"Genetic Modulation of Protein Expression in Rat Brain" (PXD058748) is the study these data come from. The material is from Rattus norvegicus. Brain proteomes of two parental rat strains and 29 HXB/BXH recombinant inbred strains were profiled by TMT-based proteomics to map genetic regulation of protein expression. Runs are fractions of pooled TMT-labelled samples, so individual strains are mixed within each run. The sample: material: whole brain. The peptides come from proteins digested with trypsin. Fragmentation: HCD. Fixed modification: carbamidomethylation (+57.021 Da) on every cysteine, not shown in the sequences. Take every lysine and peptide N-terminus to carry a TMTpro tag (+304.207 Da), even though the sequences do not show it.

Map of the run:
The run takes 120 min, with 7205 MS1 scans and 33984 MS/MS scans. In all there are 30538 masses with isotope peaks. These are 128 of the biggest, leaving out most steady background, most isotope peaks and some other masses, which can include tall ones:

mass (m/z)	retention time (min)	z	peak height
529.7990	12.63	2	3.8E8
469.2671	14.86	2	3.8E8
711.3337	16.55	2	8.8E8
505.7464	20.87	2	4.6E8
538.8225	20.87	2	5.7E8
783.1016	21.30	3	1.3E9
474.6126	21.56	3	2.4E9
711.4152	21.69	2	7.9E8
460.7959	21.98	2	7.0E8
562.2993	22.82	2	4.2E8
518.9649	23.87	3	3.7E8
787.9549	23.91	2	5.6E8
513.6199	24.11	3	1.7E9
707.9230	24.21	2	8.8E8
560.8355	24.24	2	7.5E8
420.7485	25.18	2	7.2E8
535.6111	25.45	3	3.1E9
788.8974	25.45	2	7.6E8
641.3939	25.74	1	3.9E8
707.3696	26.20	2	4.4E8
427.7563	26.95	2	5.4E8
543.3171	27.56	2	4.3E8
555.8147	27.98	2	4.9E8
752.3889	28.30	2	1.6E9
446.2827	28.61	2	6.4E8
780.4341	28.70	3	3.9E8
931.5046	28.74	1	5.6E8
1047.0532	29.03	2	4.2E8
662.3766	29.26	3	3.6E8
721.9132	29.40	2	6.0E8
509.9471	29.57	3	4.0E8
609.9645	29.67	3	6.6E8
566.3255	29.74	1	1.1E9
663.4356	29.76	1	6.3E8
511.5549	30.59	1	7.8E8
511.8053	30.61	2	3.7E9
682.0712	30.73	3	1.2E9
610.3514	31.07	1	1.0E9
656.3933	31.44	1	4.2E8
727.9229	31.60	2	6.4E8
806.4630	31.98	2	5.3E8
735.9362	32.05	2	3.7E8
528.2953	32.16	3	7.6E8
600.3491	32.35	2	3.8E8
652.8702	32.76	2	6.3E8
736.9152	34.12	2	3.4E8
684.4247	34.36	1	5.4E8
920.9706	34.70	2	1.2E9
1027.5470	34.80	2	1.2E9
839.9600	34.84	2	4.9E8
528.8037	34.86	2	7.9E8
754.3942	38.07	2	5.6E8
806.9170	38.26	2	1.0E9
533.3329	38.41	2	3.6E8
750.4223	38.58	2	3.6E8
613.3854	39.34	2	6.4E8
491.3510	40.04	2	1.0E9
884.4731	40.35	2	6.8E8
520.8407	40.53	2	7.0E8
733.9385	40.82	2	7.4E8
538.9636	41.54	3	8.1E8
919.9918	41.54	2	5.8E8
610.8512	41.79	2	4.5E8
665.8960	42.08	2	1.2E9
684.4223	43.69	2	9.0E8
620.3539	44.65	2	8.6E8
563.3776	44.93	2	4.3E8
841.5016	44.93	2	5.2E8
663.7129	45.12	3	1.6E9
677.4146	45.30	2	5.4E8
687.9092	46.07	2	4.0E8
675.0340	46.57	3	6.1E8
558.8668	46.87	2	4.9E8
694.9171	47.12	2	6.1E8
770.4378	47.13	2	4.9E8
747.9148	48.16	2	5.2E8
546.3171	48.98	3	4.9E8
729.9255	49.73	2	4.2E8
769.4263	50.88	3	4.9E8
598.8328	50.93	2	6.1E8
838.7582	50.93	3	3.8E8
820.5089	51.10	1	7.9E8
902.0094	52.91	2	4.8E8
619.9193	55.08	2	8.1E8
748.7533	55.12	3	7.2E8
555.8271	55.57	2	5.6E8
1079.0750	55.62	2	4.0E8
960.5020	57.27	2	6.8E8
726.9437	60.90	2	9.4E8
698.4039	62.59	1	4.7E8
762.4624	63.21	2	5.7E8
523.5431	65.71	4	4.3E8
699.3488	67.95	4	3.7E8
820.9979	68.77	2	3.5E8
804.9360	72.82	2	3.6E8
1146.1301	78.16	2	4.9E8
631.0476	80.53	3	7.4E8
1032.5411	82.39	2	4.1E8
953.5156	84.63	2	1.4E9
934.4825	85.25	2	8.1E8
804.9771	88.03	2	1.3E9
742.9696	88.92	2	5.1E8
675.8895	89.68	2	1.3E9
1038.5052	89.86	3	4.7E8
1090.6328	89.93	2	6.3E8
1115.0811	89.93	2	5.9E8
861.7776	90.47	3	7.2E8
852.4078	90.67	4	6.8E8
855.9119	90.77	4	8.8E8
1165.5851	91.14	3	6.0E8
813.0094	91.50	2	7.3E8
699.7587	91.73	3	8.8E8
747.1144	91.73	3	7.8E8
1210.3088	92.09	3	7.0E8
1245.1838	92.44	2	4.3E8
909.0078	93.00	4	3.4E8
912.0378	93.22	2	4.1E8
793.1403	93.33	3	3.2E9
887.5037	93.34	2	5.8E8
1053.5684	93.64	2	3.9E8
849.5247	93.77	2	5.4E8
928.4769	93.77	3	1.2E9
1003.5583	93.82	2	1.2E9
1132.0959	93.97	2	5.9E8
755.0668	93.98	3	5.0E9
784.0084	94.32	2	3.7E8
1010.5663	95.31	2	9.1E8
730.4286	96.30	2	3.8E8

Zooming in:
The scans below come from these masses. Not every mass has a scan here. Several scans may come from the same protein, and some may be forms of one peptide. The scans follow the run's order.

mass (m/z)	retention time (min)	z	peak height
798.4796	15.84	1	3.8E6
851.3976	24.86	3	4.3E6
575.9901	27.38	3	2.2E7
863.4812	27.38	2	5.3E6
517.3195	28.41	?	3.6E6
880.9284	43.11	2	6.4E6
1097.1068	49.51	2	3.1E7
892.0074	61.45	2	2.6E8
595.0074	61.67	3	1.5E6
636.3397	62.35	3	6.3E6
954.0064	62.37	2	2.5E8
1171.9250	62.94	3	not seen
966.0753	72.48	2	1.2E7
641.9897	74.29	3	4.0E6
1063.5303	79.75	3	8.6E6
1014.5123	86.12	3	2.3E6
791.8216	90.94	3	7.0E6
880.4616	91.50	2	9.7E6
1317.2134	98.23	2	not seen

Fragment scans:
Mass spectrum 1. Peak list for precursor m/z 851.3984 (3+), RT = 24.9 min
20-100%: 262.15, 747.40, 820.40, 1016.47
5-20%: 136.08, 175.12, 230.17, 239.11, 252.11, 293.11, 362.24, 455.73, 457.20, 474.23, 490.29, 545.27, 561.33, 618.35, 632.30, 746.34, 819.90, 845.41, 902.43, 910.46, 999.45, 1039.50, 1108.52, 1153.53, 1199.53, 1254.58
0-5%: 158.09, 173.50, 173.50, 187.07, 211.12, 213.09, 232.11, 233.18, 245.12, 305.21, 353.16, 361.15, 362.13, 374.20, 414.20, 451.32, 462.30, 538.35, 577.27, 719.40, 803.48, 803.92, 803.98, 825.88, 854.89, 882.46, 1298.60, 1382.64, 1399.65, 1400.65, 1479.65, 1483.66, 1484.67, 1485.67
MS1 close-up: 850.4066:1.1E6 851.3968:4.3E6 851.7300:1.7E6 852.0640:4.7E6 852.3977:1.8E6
Proposed peptide: GQAGEYECVTHNGVNSAPDSR 99%
Fragment assignments: 175.12 y(1) +R, 262.15 y(2) +S, 474.23 y(4) +PD, 545.27 y(5) +A, 632.30 y(6) +S, 746.34 y(7) +N, 845.41 y(8) +V, 902.43 y(9) +G, 1016.47 y(10) +N, 1153.53 y(11) +H, 577.27 y(11)^2, 1254.58 y(12) +T, 362.24 b(1) +G, 490.29 b(2) +Q, 561.33 b(3) +A, 618.35 b(4) +G, 747.40 b(5) +E, 910.46 b(6) +Y, 1039.50 b(7) +E, 1199.53 b(8) +C, 1298.60 b(9) +V, 1399.65 b(10) +T, 825.88 b(12)^2 +HN, 158.09 y(1)-NH3, 245.12 y(2)-NH3, 457.20 y(4)-NH3, 999.45 y(10)-NH3, 462.30 a(2), 719.40 a(5), 882.46 a(6), 187.07 internal-GE, 211.12 internal-TH-CO, 213.09 internal-PD, 239.11 internal-TH, 252.11 internal-HN, 293.11 internal-EY, 353.16 internal-THN, 361.15 internal-CVT, 136.08 imm(Y), 305.21 tag ion, 1400.65 b(10) 13C

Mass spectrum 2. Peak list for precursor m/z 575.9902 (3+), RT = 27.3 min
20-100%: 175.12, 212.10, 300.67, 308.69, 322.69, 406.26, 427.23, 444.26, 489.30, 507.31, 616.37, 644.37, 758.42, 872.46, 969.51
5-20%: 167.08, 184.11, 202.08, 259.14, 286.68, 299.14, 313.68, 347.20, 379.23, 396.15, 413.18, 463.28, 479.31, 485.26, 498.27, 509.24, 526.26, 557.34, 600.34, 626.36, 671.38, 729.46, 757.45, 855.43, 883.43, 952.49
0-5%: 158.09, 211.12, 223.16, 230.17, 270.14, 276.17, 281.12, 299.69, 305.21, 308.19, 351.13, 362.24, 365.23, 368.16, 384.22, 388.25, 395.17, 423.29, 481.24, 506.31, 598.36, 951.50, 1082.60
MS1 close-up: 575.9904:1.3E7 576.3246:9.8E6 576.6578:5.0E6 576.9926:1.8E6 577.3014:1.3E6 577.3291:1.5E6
Proposed peptide: TTHLPNSNLPATR 99%
Fragment assignments: 175.12 y(1) +R, 276.17 y(2) +T, 347.20 y(3) +A, 444.26 y(4) +P, 557.34 y(5) +L, 671.38 y(6) +N, 758.42 y(7) +S, 872.46 y(8) +N, 969.51 y(9) +P, 485.26 y(9)^2, 1082.60 y(10) +L, 406.26 b(1) +T, 507.31 b(2) +T, 644.37 b(3) +H, 322.69 b(3)^2, 757.45 b(4) +L, 379.23 b(4)^2, 158.09 y(1)-NH3, 259.14 y(2)-NH3, 427.23 y(4)-NH3, 855.43 y(8)-NH3, 951.50 y(9)-H2O, 952.49 y(9)-NH3, 489.30 b(2)-H2O, 626.36 b(3)-H2O, 313.68 b(3)-H2O^2, 479.31 a(2), 616.37 a(3), 729.46 a(4), 184.11 internal-PN-CO, 202.08 internal-NS, 212.10 internal-PN, 270.14 internal-PAT, 281.12 internal-PNS-H2O, 299.14 internal-PNS, 413.18 internal-PNSN, 526.26 internal-PNSNL, 305.21 tag ion

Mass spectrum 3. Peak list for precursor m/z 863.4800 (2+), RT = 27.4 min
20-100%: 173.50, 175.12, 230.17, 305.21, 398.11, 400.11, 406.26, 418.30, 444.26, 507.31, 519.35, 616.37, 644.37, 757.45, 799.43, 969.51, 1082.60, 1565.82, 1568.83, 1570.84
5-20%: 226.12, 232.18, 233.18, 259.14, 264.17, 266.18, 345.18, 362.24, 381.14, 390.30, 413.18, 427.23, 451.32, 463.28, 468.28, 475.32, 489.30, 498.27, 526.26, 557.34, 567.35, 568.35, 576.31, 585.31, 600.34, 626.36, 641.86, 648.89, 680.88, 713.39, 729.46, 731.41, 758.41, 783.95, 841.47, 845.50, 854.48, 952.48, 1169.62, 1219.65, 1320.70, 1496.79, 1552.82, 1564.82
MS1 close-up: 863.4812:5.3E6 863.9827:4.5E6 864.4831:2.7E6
Same neutral mass as scan 2, in a different charge state and at about the same time. Recurring here: scan 2's b(3), b(4), y(1), y(4), y(5), y(7), y(9) and y(10).
Proposed peptide: TTHLPNSNLPATR 99%
Fragment assignments: 175.12 y(1) +R, 444.26 y(4) +PAT, 557.34 y(5) +L, 758.41 y(7) +SN, 969.51 y(9) +PN, 1082.60 y(10) +L, 1219.65 y(11) +H, 1320.70 y(12) +T, 406.26 b(1) +T, 507.31 b(2) +T, 644.37 b(3) +H, 757.45 b(4) +L, 1169.62 b(8), 585.31 b(8)^2, 641.86 b(9)^2 +L, 259.14 y(2)-NH3, 427.23 y(4)-NH3, 952.48 y(9)-NH3, 489.30 b(2)-H2O, 626.36 b(3)-H2O, 576.31 b(8)-H2O^2, 616.37 a(3), 729.46 a(4), 854.48 precursor-H2O^2, 413.18 internal-PNSN, 526.26 internal-PNSNL, 305.21 tag ion

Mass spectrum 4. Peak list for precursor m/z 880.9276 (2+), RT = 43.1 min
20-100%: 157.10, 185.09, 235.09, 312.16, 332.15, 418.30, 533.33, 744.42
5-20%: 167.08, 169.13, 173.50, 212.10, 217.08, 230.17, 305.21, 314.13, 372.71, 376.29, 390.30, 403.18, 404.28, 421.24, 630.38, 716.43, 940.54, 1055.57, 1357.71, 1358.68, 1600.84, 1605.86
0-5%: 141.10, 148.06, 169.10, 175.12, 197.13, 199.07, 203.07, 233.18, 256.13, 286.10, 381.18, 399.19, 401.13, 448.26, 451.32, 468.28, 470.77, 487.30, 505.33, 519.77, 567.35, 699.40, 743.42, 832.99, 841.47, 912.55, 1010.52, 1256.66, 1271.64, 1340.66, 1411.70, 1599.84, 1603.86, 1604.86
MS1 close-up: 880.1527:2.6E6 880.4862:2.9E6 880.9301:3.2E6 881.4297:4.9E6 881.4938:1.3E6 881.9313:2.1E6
Proposed peptide: IDPNPVDSESAPSE 99%
Fragment assignments: 148.06 y(1) +E, 235.09 y(2) +S, 332.15 y(3) +P, 403.18 y(4) +A, 418.30 b(1) +I, 533.33 b(2) +D, 630.38 b(3) +P, 744.42 b(4) +N, 841.47 b(5) +P, 940.54 b(6) +V, 1055.57 b(7) +D, 1271.64 b(9) +SE, 1358.68 b(10) +S, 217.08 y(2)-H2O, 314.13 y(3)-H2O, 1340.66 b(10)-H2O, 1411.70 b(11)-H2O, 390.30 a(1), 505.33 a(2), 716.43 a(4), 912.55 a(6), 141.10 internal-AP-CO, 157.10 internal-PS-CO, 167.08 internal-PS-H2O, 169.10 internal-AP, 169.13 internal-PV-CO, 185.09 internal-PS, 197.13 internal-PV, 203.07 internal-DS, 212.10 internal-PN, 256.13 internal-SAP, 312.16 internal-PVD, 399.19 internal-PVDS, 305.21 tag ion

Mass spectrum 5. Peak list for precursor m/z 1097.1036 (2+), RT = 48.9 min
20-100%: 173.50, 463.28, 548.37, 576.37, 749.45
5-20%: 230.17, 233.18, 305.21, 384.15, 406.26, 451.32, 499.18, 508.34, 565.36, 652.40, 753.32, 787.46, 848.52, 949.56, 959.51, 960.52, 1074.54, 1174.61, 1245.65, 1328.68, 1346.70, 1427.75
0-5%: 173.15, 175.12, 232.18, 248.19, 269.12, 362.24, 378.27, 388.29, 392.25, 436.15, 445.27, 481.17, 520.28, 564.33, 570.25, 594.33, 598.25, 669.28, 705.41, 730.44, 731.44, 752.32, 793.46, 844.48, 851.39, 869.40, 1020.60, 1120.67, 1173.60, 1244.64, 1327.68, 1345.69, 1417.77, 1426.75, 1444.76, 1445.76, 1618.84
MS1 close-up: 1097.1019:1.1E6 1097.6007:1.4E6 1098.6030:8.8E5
Proposed peptide: TGLPGNDDVATVPSGGK 99%
Fragment assignments: 451.32 y(1) +K, 508.34 y(2) +G, 565.36 y(3) +G, 652.40 y(4) +S, 749.45 y(5) +P, 848.52 y(6) +V, 949.56 y(7) +T, 1020.60 y(8) +A, 406.26 b(1) +T, 463.28 b(2) +G, 576.37 b(3) +L, 730.44 b(5) +PG, 844.48 b(6) +N, 959.51 b(7) +D, 1074.54 b(8) +D, 1173.60 b(9) +V, 1244.64 b(10) +A, 1345.69 b(11) +T, 1444.76 b(12) +V, 731.44 y(5)-H2O, 1445.76 y(12)-H2O, 445.27 b(2)-H2O, 1327.68 b(11)-H2O, 1426.75 b(12)-H2O, 378.27 a(1), 548.37 a(3), 269.12 internal-PGN, 384.15 internal-PGND, 499.18 internal-PGNDD, 598.25 internal-PGNDDV, 305.21 tag ion, 960.52 b(7) 13C, 1328.68 b(11)-H2O 13C

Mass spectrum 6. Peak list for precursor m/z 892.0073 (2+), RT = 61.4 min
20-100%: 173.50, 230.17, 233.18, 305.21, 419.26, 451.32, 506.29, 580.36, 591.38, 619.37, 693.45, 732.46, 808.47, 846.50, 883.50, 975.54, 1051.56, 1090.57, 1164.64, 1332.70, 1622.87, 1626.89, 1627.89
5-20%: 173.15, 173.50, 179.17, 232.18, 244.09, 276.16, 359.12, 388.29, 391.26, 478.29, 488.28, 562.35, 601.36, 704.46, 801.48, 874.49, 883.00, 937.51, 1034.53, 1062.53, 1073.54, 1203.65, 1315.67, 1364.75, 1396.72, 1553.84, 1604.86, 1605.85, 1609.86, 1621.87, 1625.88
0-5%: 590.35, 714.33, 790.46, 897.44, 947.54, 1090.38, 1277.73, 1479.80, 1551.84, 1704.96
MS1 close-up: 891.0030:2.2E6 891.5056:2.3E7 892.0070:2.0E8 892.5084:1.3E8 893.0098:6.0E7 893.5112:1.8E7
Proposed peptide: NSLLNEDLEK 99%
Fragment assignments: 451.32 y(1) +K, 580.36 y(2) +E, 693.45 y(3) +L, 808.47 y(4) +D, 937.51 y(5) +E, 1051.56 y(6) +N, 1164.64 y(7) +L, 1277.73 y(8) +L, 1364.75 y(9) +S, 419.26 b(1) +N, 506.29 b(2) +S, 619.37 b(3) +L, 732.46 b(4) +L, 846.50 b(5) +N, 975.54 b(6) +E, 1090.57 b(7) +D, 1203.65 b(8) +L, 1332.70 b(9) +E, 562.35 y(2)-H2O, 790.46 y(4)-H2O, 1034.53 y(6)-NH3, 488.28 b(2)-H2O, 601.36 b(3)-H2O, 1073.54 b(7)-NH3, 1315.67 b(9)-NH3, 391.26 a(1), 478.29 a(2), 591.38 a(3), 704.46 a(4), 947.54 a(6), 883.00 precursor-H2O^2, 883.50 precursor-NH3^2, 244.09 internal-NE, 359.12 internal-NED, 305.21 tag ion

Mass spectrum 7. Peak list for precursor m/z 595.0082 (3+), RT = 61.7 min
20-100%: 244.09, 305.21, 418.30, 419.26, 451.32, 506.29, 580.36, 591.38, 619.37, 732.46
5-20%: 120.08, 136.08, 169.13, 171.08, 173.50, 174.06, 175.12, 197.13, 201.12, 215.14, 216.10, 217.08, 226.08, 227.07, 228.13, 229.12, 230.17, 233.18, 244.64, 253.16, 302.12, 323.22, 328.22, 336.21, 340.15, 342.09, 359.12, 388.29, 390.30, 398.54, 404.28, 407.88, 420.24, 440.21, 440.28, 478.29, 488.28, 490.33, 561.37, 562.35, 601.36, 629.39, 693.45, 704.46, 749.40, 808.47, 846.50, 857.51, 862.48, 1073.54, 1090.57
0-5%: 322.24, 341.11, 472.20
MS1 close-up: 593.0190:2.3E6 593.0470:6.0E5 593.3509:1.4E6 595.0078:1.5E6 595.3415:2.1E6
Same neutral mass as scan 6, at another charge and at about the same time. Recurring here: that scan's b(3), b(4), b(5), b(7), y(1), y(2), y(3) and y(4).
Proposed peptide: NSLLNEDLEK 99%
Fragment assignments: 451.32 y(1) +K, 580.36 y(2) +E, 693.45 y(3) +L, 808.47 y(4) +D, 419.26 b(1) +N, 506.29 b(2) +S, 619.37 b(3) +L, 732.46 b(4) +L, 846.50 b(5) +N, 1090.57 b(7) +ED, 562.35 y(2)-H2O, 488.28 b(2)-H2O, 601.36 b(3)-H2O, 1073.54 b(7)-NH3, 478.29 a(2), 591.38 a(3), 704.46 a(4), 201.12 internal-SL, 216.10 internal-NE-CO, 226.08 internal-NE-H2O, 228.13 internal-LN, 229.12 internal-DL, 244.09 internal-NE, 341.11 internal-NED-H2O, 359.12 internal-NED, 472.20 internal-LNED, 305.21 tag ion

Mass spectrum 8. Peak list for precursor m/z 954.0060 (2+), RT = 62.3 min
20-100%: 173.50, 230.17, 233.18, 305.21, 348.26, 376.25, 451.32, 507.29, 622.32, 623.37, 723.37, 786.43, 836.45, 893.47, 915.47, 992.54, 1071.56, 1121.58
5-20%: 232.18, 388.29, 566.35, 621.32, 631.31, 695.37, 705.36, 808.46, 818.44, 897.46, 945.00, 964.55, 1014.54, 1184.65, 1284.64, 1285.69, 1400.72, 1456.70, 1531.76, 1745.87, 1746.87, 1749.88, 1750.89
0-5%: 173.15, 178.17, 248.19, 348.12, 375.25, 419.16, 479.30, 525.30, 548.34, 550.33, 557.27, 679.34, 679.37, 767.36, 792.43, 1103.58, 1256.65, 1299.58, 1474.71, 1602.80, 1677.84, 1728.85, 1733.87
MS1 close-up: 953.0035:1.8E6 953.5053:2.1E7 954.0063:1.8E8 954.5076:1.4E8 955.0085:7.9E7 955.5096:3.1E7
Proposed peptide: AMDTLGVEYGDK 99%
Fragment assignments: 451.32 y(1) +K, 566.35 y(2) +D, 623.37 y(3) +G, 786.43 y(4) +Y, 915.47 y(5) +E, 1014.54 y(6) +V, 1071.56 y(7) +G, 1184.65 y(8) +L, 1285.69 y(9) +T, 1400.72 y(10) +D, 1531.76 y(11) +M, 376.25 b(1) +A, 507.29 b(2) +M, 622.32 b(3) +D, 723.37 b(4) +T, 836.45 b(5) +L, 893.47 b(6) +G, 992.54 b(7) +V, 1121.58 b(8) +E, 1284.64 b(9) +Y, 1456.70 b(11) +GD, 548.34 y(2)-H2O, 897.46 y(5)-H2O, 705.36 b(4)-H2O, 818.44 b(5)-H2O, 1103.58 b(8)-H2O, 348.26 a(1), 479.30 a(2), 695.37 a(4), 808.46 a(5), 964.55 a(7), 1256.65 a(9), 945.00 precursor-H2O^2, 348.12 internal-MDT, 305.21 tag ion

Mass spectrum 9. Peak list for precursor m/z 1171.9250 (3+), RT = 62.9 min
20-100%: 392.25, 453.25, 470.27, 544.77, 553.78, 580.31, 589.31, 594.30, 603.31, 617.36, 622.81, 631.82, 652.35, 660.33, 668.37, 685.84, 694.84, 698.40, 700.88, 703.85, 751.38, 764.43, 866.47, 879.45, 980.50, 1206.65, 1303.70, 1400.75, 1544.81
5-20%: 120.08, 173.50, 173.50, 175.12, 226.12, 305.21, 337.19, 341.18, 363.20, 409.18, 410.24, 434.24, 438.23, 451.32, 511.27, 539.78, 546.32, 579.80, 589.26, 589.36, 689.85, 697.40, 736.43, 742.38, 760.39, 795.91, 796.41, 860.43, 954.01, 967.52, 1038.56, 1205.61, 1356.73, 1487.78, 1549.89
Proposed peptide: SPGAFDM(ox)SGVGGSLAESVGSPPPAATPTPTPPTR 90%
Fragment assignments: 175.12 y(1) +R, 470.27 y(4) +PPT, 668.37 y(6) +PT, 866.47 y(8) +PT, 967.52 y(9) +T, 1038.56 y(10) +A, 1206.65 y(12) +PA, 1303.70 y(13) +P, 652.35 y(13)^2, 1400.75 y(14) +P, 700.88 y(14)^2, 1487.78 y(15) +S, 1544.81 y(16) +G, 392.25 b(1) +S, 546.32 b(3) +PG, 617.36 b(4) +A, 764.43 b(5) +F, 879.45 b(6) +D, 453.25 y(4)-NH3, 511.27 y(10)-NH3^2, 1205.61 b(10)-CH4SO, 589.36 a(4), 736.43 a(5), 226.12 internal-PGA, 337.19 internal-PPAA, 341.18 internal-VGSP, 363.20 internal-PPPA, 434.24 internal-PPPAA, 438.23 internal-PPAAT, 120.08 imm(F), 305.21 tag ion

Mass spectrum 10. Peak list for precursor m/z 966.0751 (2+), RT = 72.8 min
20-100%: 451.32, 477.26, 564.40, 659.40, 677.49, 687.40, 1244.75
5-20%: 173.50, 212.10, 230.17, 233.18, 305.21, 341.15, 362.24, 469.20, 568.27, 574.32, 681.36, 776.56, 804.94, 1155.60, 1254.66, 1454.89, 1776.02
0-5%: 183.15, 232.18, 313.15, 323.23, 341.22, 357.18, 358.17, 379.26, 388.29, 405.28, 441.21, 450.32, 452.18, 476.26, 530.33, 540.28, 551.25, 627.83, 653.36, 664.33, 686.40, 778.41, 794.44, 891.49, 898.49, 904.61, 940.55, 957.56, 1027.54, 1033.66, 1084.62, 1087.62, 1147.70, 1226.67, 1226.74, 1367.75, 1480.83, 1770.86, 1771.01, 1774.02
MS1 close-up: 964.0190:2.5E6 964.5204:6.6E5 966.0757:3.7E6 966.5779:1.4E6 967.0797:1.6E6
Proposed peptide: GDPIPNEQVLIK 99%
Fragment assignments: 451.32 y(1) +K, 564.40 y(2) +I, 677.49 y(3) +L, 776.56 y(4) +V, 904.61 y(5) +Q, 1033.66 y(6) +E, 1147.70 y(7) +N, 1244.75 y(8) +P, 1454.89 y(10) +PI, 362.24 b(1) +G, 477.26 b(2) +D, 574.32 b(3) +P, 687.40 b(4) +I, 898.49 b(6) +PN, 1027.54 b(7) +E, 1155.60 b(8) +Q, 1254.66 b(9) +V, 1367.75 b(10) +L, 1480.83 b(11) +I, 1226.74 y(8)-H2O, 659.40 a(4), 1226.67 a(9), 957.56 precursor-NH3^2, 212.10 internal-PN, 341.15 internal-PNE, 341.22 internal-QVL, 357.18 internal-EQV, 469.20 internal-PNEQ, 568.27 internal-PNEQV, 681.36 internal-PNEQVL, 305.21 tag ion

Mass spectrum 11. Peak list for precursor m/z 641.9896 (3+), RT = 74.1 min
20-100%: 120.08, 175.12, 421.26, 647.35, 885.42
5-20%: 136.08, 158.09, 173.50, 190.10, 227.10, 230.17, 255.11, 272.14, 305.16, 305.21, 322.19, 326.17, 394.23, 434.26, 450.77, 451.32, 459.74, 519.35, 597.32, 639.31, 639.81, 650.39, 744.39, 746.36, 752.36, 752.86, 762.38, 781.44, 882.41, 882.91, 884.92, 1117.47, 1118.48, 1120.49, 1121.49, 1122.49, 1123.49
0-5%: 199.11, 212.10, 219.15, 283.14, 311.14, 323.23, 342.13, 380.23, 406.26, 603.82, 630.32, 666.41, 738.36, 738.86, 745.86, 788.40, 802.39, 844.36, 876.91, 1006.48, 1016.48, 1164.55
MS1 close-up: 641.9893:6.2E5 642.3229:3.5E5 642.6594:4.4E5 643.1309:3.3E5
Proposed peptide: EYFFDRDPEVFR 99%
Fragment assignments: 175.12 y(1) +R, 322.19 y(2) +F, 421.26 y(3) +V, 647.35 y(5) +PE, 762.38 y(6) +D, 459.74 y(7)^2 +R, 745.86 y(11)^2, 434.26 b(1) +E, 597.32 b(2) +Y, 744.39 b(3) +F, 1006.48 b(5) +FD, 639.31 b(7)^2 +RD, 752.36 b(9)^2 +PE, 158.09 y(1)-NH3, 305.16 y(2)-NH3, 630.32 y(5)-NH3, 1016.48 y(8)-NH3, 406.26 a(1), 199.11 internal-PE-CO, 227.10 internal-PE, 272.14 internal-DR, 283.14 internal-YF-CO, 311.14 internal-YF, 326.17 internal-PEV, 342.13 internal-DPE, 120.08 imm(F), 136.08 imm(Y), 305.21 tag ion, 639.81 b(7)^2 13C, 746.36 y(11)^2 13C, 752.86 b(9)^2 13C

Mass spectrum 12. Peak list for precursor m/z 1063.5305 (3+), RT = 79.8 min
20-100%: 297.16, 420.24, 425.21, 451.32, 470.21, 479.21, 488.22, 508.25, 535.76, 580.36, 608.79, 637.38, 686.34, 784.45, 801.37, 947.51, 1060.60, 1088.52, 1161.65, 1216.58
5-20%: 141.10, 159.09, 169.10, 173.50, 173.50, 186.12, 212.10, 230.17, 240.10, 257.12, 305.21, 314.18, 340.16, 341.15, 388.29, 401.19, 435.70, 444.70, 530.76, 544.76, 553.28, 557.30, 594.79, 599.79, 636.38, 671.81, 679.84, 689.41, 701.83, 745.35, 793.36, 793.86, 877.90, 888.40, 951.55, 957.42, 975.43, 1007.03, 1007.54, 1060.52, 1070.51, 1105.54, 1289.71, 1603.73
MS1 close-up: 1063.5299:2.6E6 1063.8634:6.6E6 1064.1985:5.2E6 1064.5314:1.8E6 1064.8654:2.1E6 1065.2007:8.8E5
Proposed peptide: DHEDSSLQWSNPAQQTLYFGEK 99%
Fragment assignments: 451.32 y(1) +K, 580.36 y(2) +E, 637.38 y(3) +G, 784.45 y(4) +F, 947.51 y(5) +Y, 1060.60 y(6) +L, 1161.65 y(7) +T, 1289.71 y(8) +Q, 420.24 b(1) +D, 557.30 b(2) +H, 686.34 b(3) +E, 801.37 b(4) +D, 401.19 b(4)^2, 888.40 b(5) +S, 444.70 b(5)^2, 975.43 b(6) +S, 488.22 b(6)^2, 1088.52 b(7) +L, 544.76 b(7)^2, 1216.58 b(8) +Q, 608.79 b(8)^2, 701.83 b(9)^2 +W, 745.35 b(10)^2 +S, 1603.73 b(11) +N, 435.70 b(5)-H2O^2, 957.42 b(6)-H2O, 479.21 b(6)-H2O^2, 1070.51 b(7)-H2O, 535.76 b(7)-H2O^2, 599.79 b(8)-H2O^2, 793.36 b(11)-H2O^2, 793.86 b(11)-NH3^2, 877.90 b(13)-NH3^2, 1060.52 a(7), 141.10 internal-PA-CO, 169.10 internal-PA, 212.10 internal-NP, 257.12 internal-QQ, 297.16 internal-PAQ, 425.21 internal-PAQQ, 159.09 imm(W), 305.21 tag ion

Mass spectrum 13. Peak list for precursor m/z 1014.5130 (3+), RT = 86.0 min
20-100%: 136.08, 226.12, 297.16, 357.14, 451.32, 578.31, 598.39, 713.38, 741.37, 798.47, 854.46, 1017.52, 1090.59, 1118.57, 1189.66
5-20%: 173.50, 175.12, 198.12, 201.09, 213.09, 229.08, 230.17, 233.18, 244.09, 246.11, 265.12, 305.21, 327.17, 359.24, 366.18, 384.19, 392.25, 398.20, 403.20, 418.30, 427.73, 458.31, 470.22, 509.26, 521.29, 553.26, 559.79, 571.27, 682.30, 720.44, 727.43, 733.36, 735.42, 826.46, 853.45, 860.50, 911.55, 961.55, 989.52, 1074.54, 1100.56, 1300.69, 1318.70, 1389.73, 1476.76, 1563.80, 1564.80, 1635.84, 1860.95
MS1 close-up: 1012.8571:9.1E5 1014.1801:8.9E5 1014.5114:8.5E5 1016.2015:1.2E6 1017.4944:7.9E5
Proposed peptide: SEGYLYTPQASSAEVEM(ox)SAYVVLAR 90%
Fragment assignments: 175.12 y(1) +R, 359.24 y(3) +LA, 458.31 y(4) +V, 720.44 y(6) +YV, 392.25 b(1) +S, 521.29 b(2) +E, 578.31 b(3) +G, 741.37 b(4) +Y, 854.46 b(5) +L, 1017.52 b(6) +Y, 1118.57 b(7) +T, 860.50 y(8)-H2O, 961.55 y(9)-CH4SO, 1090.59 y(10)-CH4SO, 1189.66 y(11)-CH4SO, 1318.70 y(12)-CH4SO, 1389.73 y(13)-CH4SO, 1476.76 y(14)-CH4SO, 1563.80 y(15)-CH4SO, 1100.56 b(7)-H2O, 713.38 a(4), 826.46 a(5), 989.52 a(6), 246.11 internal-ASS, 297.16 internal-PQA, 327.17 internal-TPQ, 384.19 internal-PQAS, 398.20 internal-TPQA, 136.08 imm(Y), 305.21 tag ion, 1564.80 y(15)-CH4SO 13C

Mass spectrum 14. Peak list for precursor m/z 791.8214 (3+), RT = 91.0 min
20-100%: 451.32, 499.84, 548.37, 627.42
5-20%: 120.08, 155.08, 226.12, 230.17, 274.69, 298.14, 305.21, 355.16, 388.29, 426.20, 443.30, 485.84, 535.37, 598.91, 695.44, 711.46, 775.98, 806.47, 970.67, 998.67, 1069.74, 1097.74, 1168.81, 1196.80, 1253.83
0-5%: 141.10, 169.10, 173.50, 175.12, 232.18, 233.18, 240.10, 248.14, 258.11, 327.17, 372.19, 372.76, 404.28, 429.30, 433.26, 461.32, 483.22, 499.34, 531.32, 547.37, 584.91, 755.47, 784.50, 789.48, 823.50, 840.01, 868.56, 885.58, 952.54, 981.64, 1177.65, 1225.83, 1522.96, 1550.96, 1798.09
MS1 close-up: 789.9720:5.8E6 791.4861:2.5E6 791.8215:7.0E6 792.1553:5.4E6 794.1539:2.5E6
Proposed peptide: RPTILLVVGPAEQFPK 99%
Fragment assignments: 451.32 y(1) +K, 548.37 y(2) +P, 274.69 y(2)^2, 695.44 y(3) +F, 823.50 y(4) +Q, 952.54 y(5) +E, 1177.65 y(8) +GPA, 461.32 b(1) +R, 885.58 b(5), 443.30 b(5)^2, 998.67 b(6) +L, 499.84 b(6)^2, 1097.74 b(7) +V, 1196.80 b(8) +V, 598.91 b(8)^2, 1253.83 b(9) +G, 627.42 b(9)^2, 711.46 b(11)^2 +PA, 1550.96 b(12) +E, 775.98 b(12)^2, 840.01 b(13)^2 +Q, 806.47 y(4)-NH3, 1798.09 y(14)-H2O, 755.47 b(4)-NH3, 868.56 b(5)-NH3, 981.64 b(6)-NH3, 970.67 a(6), 1069.74 a(7), 1168.81 a(8), 1225.83 a(9), 1522.96 a(12), 141.10 internal-PA-CO, 155.08 internal-GP, 169.10 internal-PA, 226.12 internal-GPA, 240.10 internal-EQ-H2O, 258.11 internal-EQ, 298.14 internal-PAE, 355.16 internal-GPAE, 426.20 internal-PAEQ, 120.08 imm(F), 305.21 tag ion

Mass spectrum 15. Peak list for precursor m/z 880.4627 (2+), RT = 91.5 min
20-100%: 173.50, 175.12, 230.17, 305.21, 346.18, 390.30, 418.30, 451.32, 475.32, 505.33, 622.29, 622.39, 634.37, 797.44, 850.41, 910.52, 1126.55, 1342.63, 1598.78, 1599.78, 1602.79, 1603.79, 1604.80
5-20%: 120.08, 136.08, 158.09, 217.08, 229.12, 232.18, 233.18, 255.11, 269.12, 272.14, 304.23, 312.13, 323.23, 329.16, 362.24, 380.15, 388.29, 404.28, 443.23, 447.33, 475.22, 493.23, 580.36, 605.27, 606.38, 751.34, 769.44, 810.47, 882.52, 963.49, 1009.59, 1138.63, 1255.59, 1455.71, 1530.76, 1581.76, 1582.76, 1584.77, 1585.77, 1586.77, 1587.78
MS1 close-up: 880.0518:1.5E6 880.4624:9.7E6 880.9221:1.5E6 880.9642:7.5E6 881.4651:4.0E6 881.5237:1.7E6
Proposed peptide: ISEYIVEFEGNR 99%
Fragment assignments: 175.12 y(1) +R, 346.18 y(3) +GN, 475.22 y(4) +E, 622.29 y(5) +F, 751.34 y(6) +E, 850.41 y(7) +V, 963.49 y(8) +I, 1126.55 y(9) +Y, 1255.59 y(10) +E, 1342.63 y(11) +S, 418.30 b(1) +I, 505.33 b(2) +S, 634.37 b(3) +E, 797.44 b(4) +Y, 910.52 b(5) +I, 1009.59 b(6) +V, 1138.63 b(7) +E, 158.09 y(1)-NH3, 272.14 y(2)-NH3, 329.16 y(3)-NH3, 605.27 y(5)-NH3, 390.30 a(1), 606.38 a(3), 769.44 a(4), 882.52 a(5), 217.08 internal-SE, 229.12 internal-VE, 380.15 internal-SEY, 493.23 internal-SEYI, 120.08 imm(F), 136.08 imm(Y), 305.21 tag ion

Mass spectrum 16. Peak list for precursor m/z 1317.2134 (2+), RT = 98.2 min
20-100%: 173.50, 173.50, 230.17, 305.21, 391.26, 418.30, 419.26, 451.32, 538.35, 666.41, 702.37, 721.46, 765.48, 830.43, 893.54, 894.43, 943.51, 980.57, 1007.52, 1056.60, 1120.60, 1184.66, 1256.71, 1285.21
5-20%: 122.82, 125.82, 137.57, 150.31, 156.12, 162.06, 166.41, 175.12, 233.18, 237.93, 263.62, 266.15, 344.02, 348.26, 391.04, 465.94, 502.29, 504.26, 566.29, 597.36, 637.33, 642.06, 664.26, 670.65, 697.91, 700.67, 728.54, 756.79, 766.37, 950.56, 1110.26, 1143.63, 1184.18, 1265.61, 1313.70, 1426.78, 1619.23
Proposed peptide: NM(ox)AEQIIQEIYSQVQSK 99%
Fragment assignments: 451.32 y(1) +K, 538.35 y(2) +S, 666.41 y(3) +Q, 765.48 y(4) +V, 893.54 y(5) +Q, 980.57 y(6) +S, 1143.63 y(7) +Y, 1256.71 y(8) +I, 419.26 b(1) +N, 566.29 b(2) +M(ox), 637.33 b(3) +A, 766.37 b(4) +E, 894.43 b(5) +Q, 1007.52 b(6) +I, 1120.60 b(7) +I, 502.29 b(2)-CH4SO, 702.37 b(4)-CH4SO, 830.43 b(5)-CH4SO, 943.51 b(6)-CH4SO, 1056.60 b(7)-CH4SO, 1184.66 b(8)-CH4SO, 1313.70 b(9)-CH4SO, 1426.78 b(10)-CH4SO, 391.26 a(1), 1285.21 precursor-CH4SO^2, 305.21 tag ion

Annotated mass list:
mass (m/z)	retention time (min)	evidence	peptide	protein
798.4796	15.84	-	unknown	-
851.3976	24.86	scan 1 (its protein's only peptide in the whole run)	GQAGEYECVTHNGVNSAPDSR	Iglon5 (rests on one peptide)
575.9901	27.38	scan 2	TTHLPNSNLPATR	Kcnd3
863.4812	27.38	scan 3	TTHLPNSNLPATR	Kcnd3
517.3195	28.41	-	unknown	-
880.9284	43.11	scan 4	IDPNPVDSESAPSE	Tiprl
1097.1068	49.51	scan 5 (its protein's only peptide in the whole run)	TGLPGNDDVATVPSGGK	Tenm2 (rests on one peptide)
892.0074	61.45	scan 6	NSLLNEDLEK	Pacsin1
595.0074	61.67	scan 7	NSLLNEDLEK	Pacsin1
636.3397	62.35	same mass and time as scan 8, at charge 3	AMDTLGVEYGDK	Gnao1
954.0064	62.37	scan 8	AMDTLGVEYGDK	Gnao1
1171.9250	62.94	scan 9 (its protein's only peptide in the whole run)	SPGAFDM(ox)SGVGGSLAESVGSPPPAATPTPTPPTR	Epn1 (rests on one peptide)
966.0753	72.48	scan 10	GDPIPNEQVLIK	A1i3
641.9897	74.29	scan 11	EYFFDRDPEVFR	Kcnd3
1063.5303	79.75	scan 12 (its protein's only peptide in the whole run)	DHEDSSLQWSNPAQQTLYFGEK	Cadm3 (rests on one peptide)
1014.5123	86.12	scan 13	SEGYLYTPQASSAEVEM(ox)SAYVVLAR	A1i3 (or a close relative)
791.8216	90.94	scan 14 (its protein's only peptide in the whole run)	RPTILLVVGPAEQFPK	Slc25a25 (rests on one peptide)
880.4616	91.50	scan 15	ISEYIVEFEGNR	Chl1
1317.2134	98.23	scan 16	NM(ox)AEQIIQEIYSQVQSK	Tkt

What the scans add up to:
- Scans 2, 3 and 11: 2 peptides of A-type voltage-gated potassium channel KCND3 (Kcnd3, Q62897). These scans cover residues 81-92 and 554-566 of its 655 residues.
- Scans 10 and 13: 2 peptides of Alpha-1-inhibitor 3 (A1i3, P14046). These scans cover residues 374-385 and 1195-1219 of its 1477 residues. 1 of the peptides could also come from a close relative.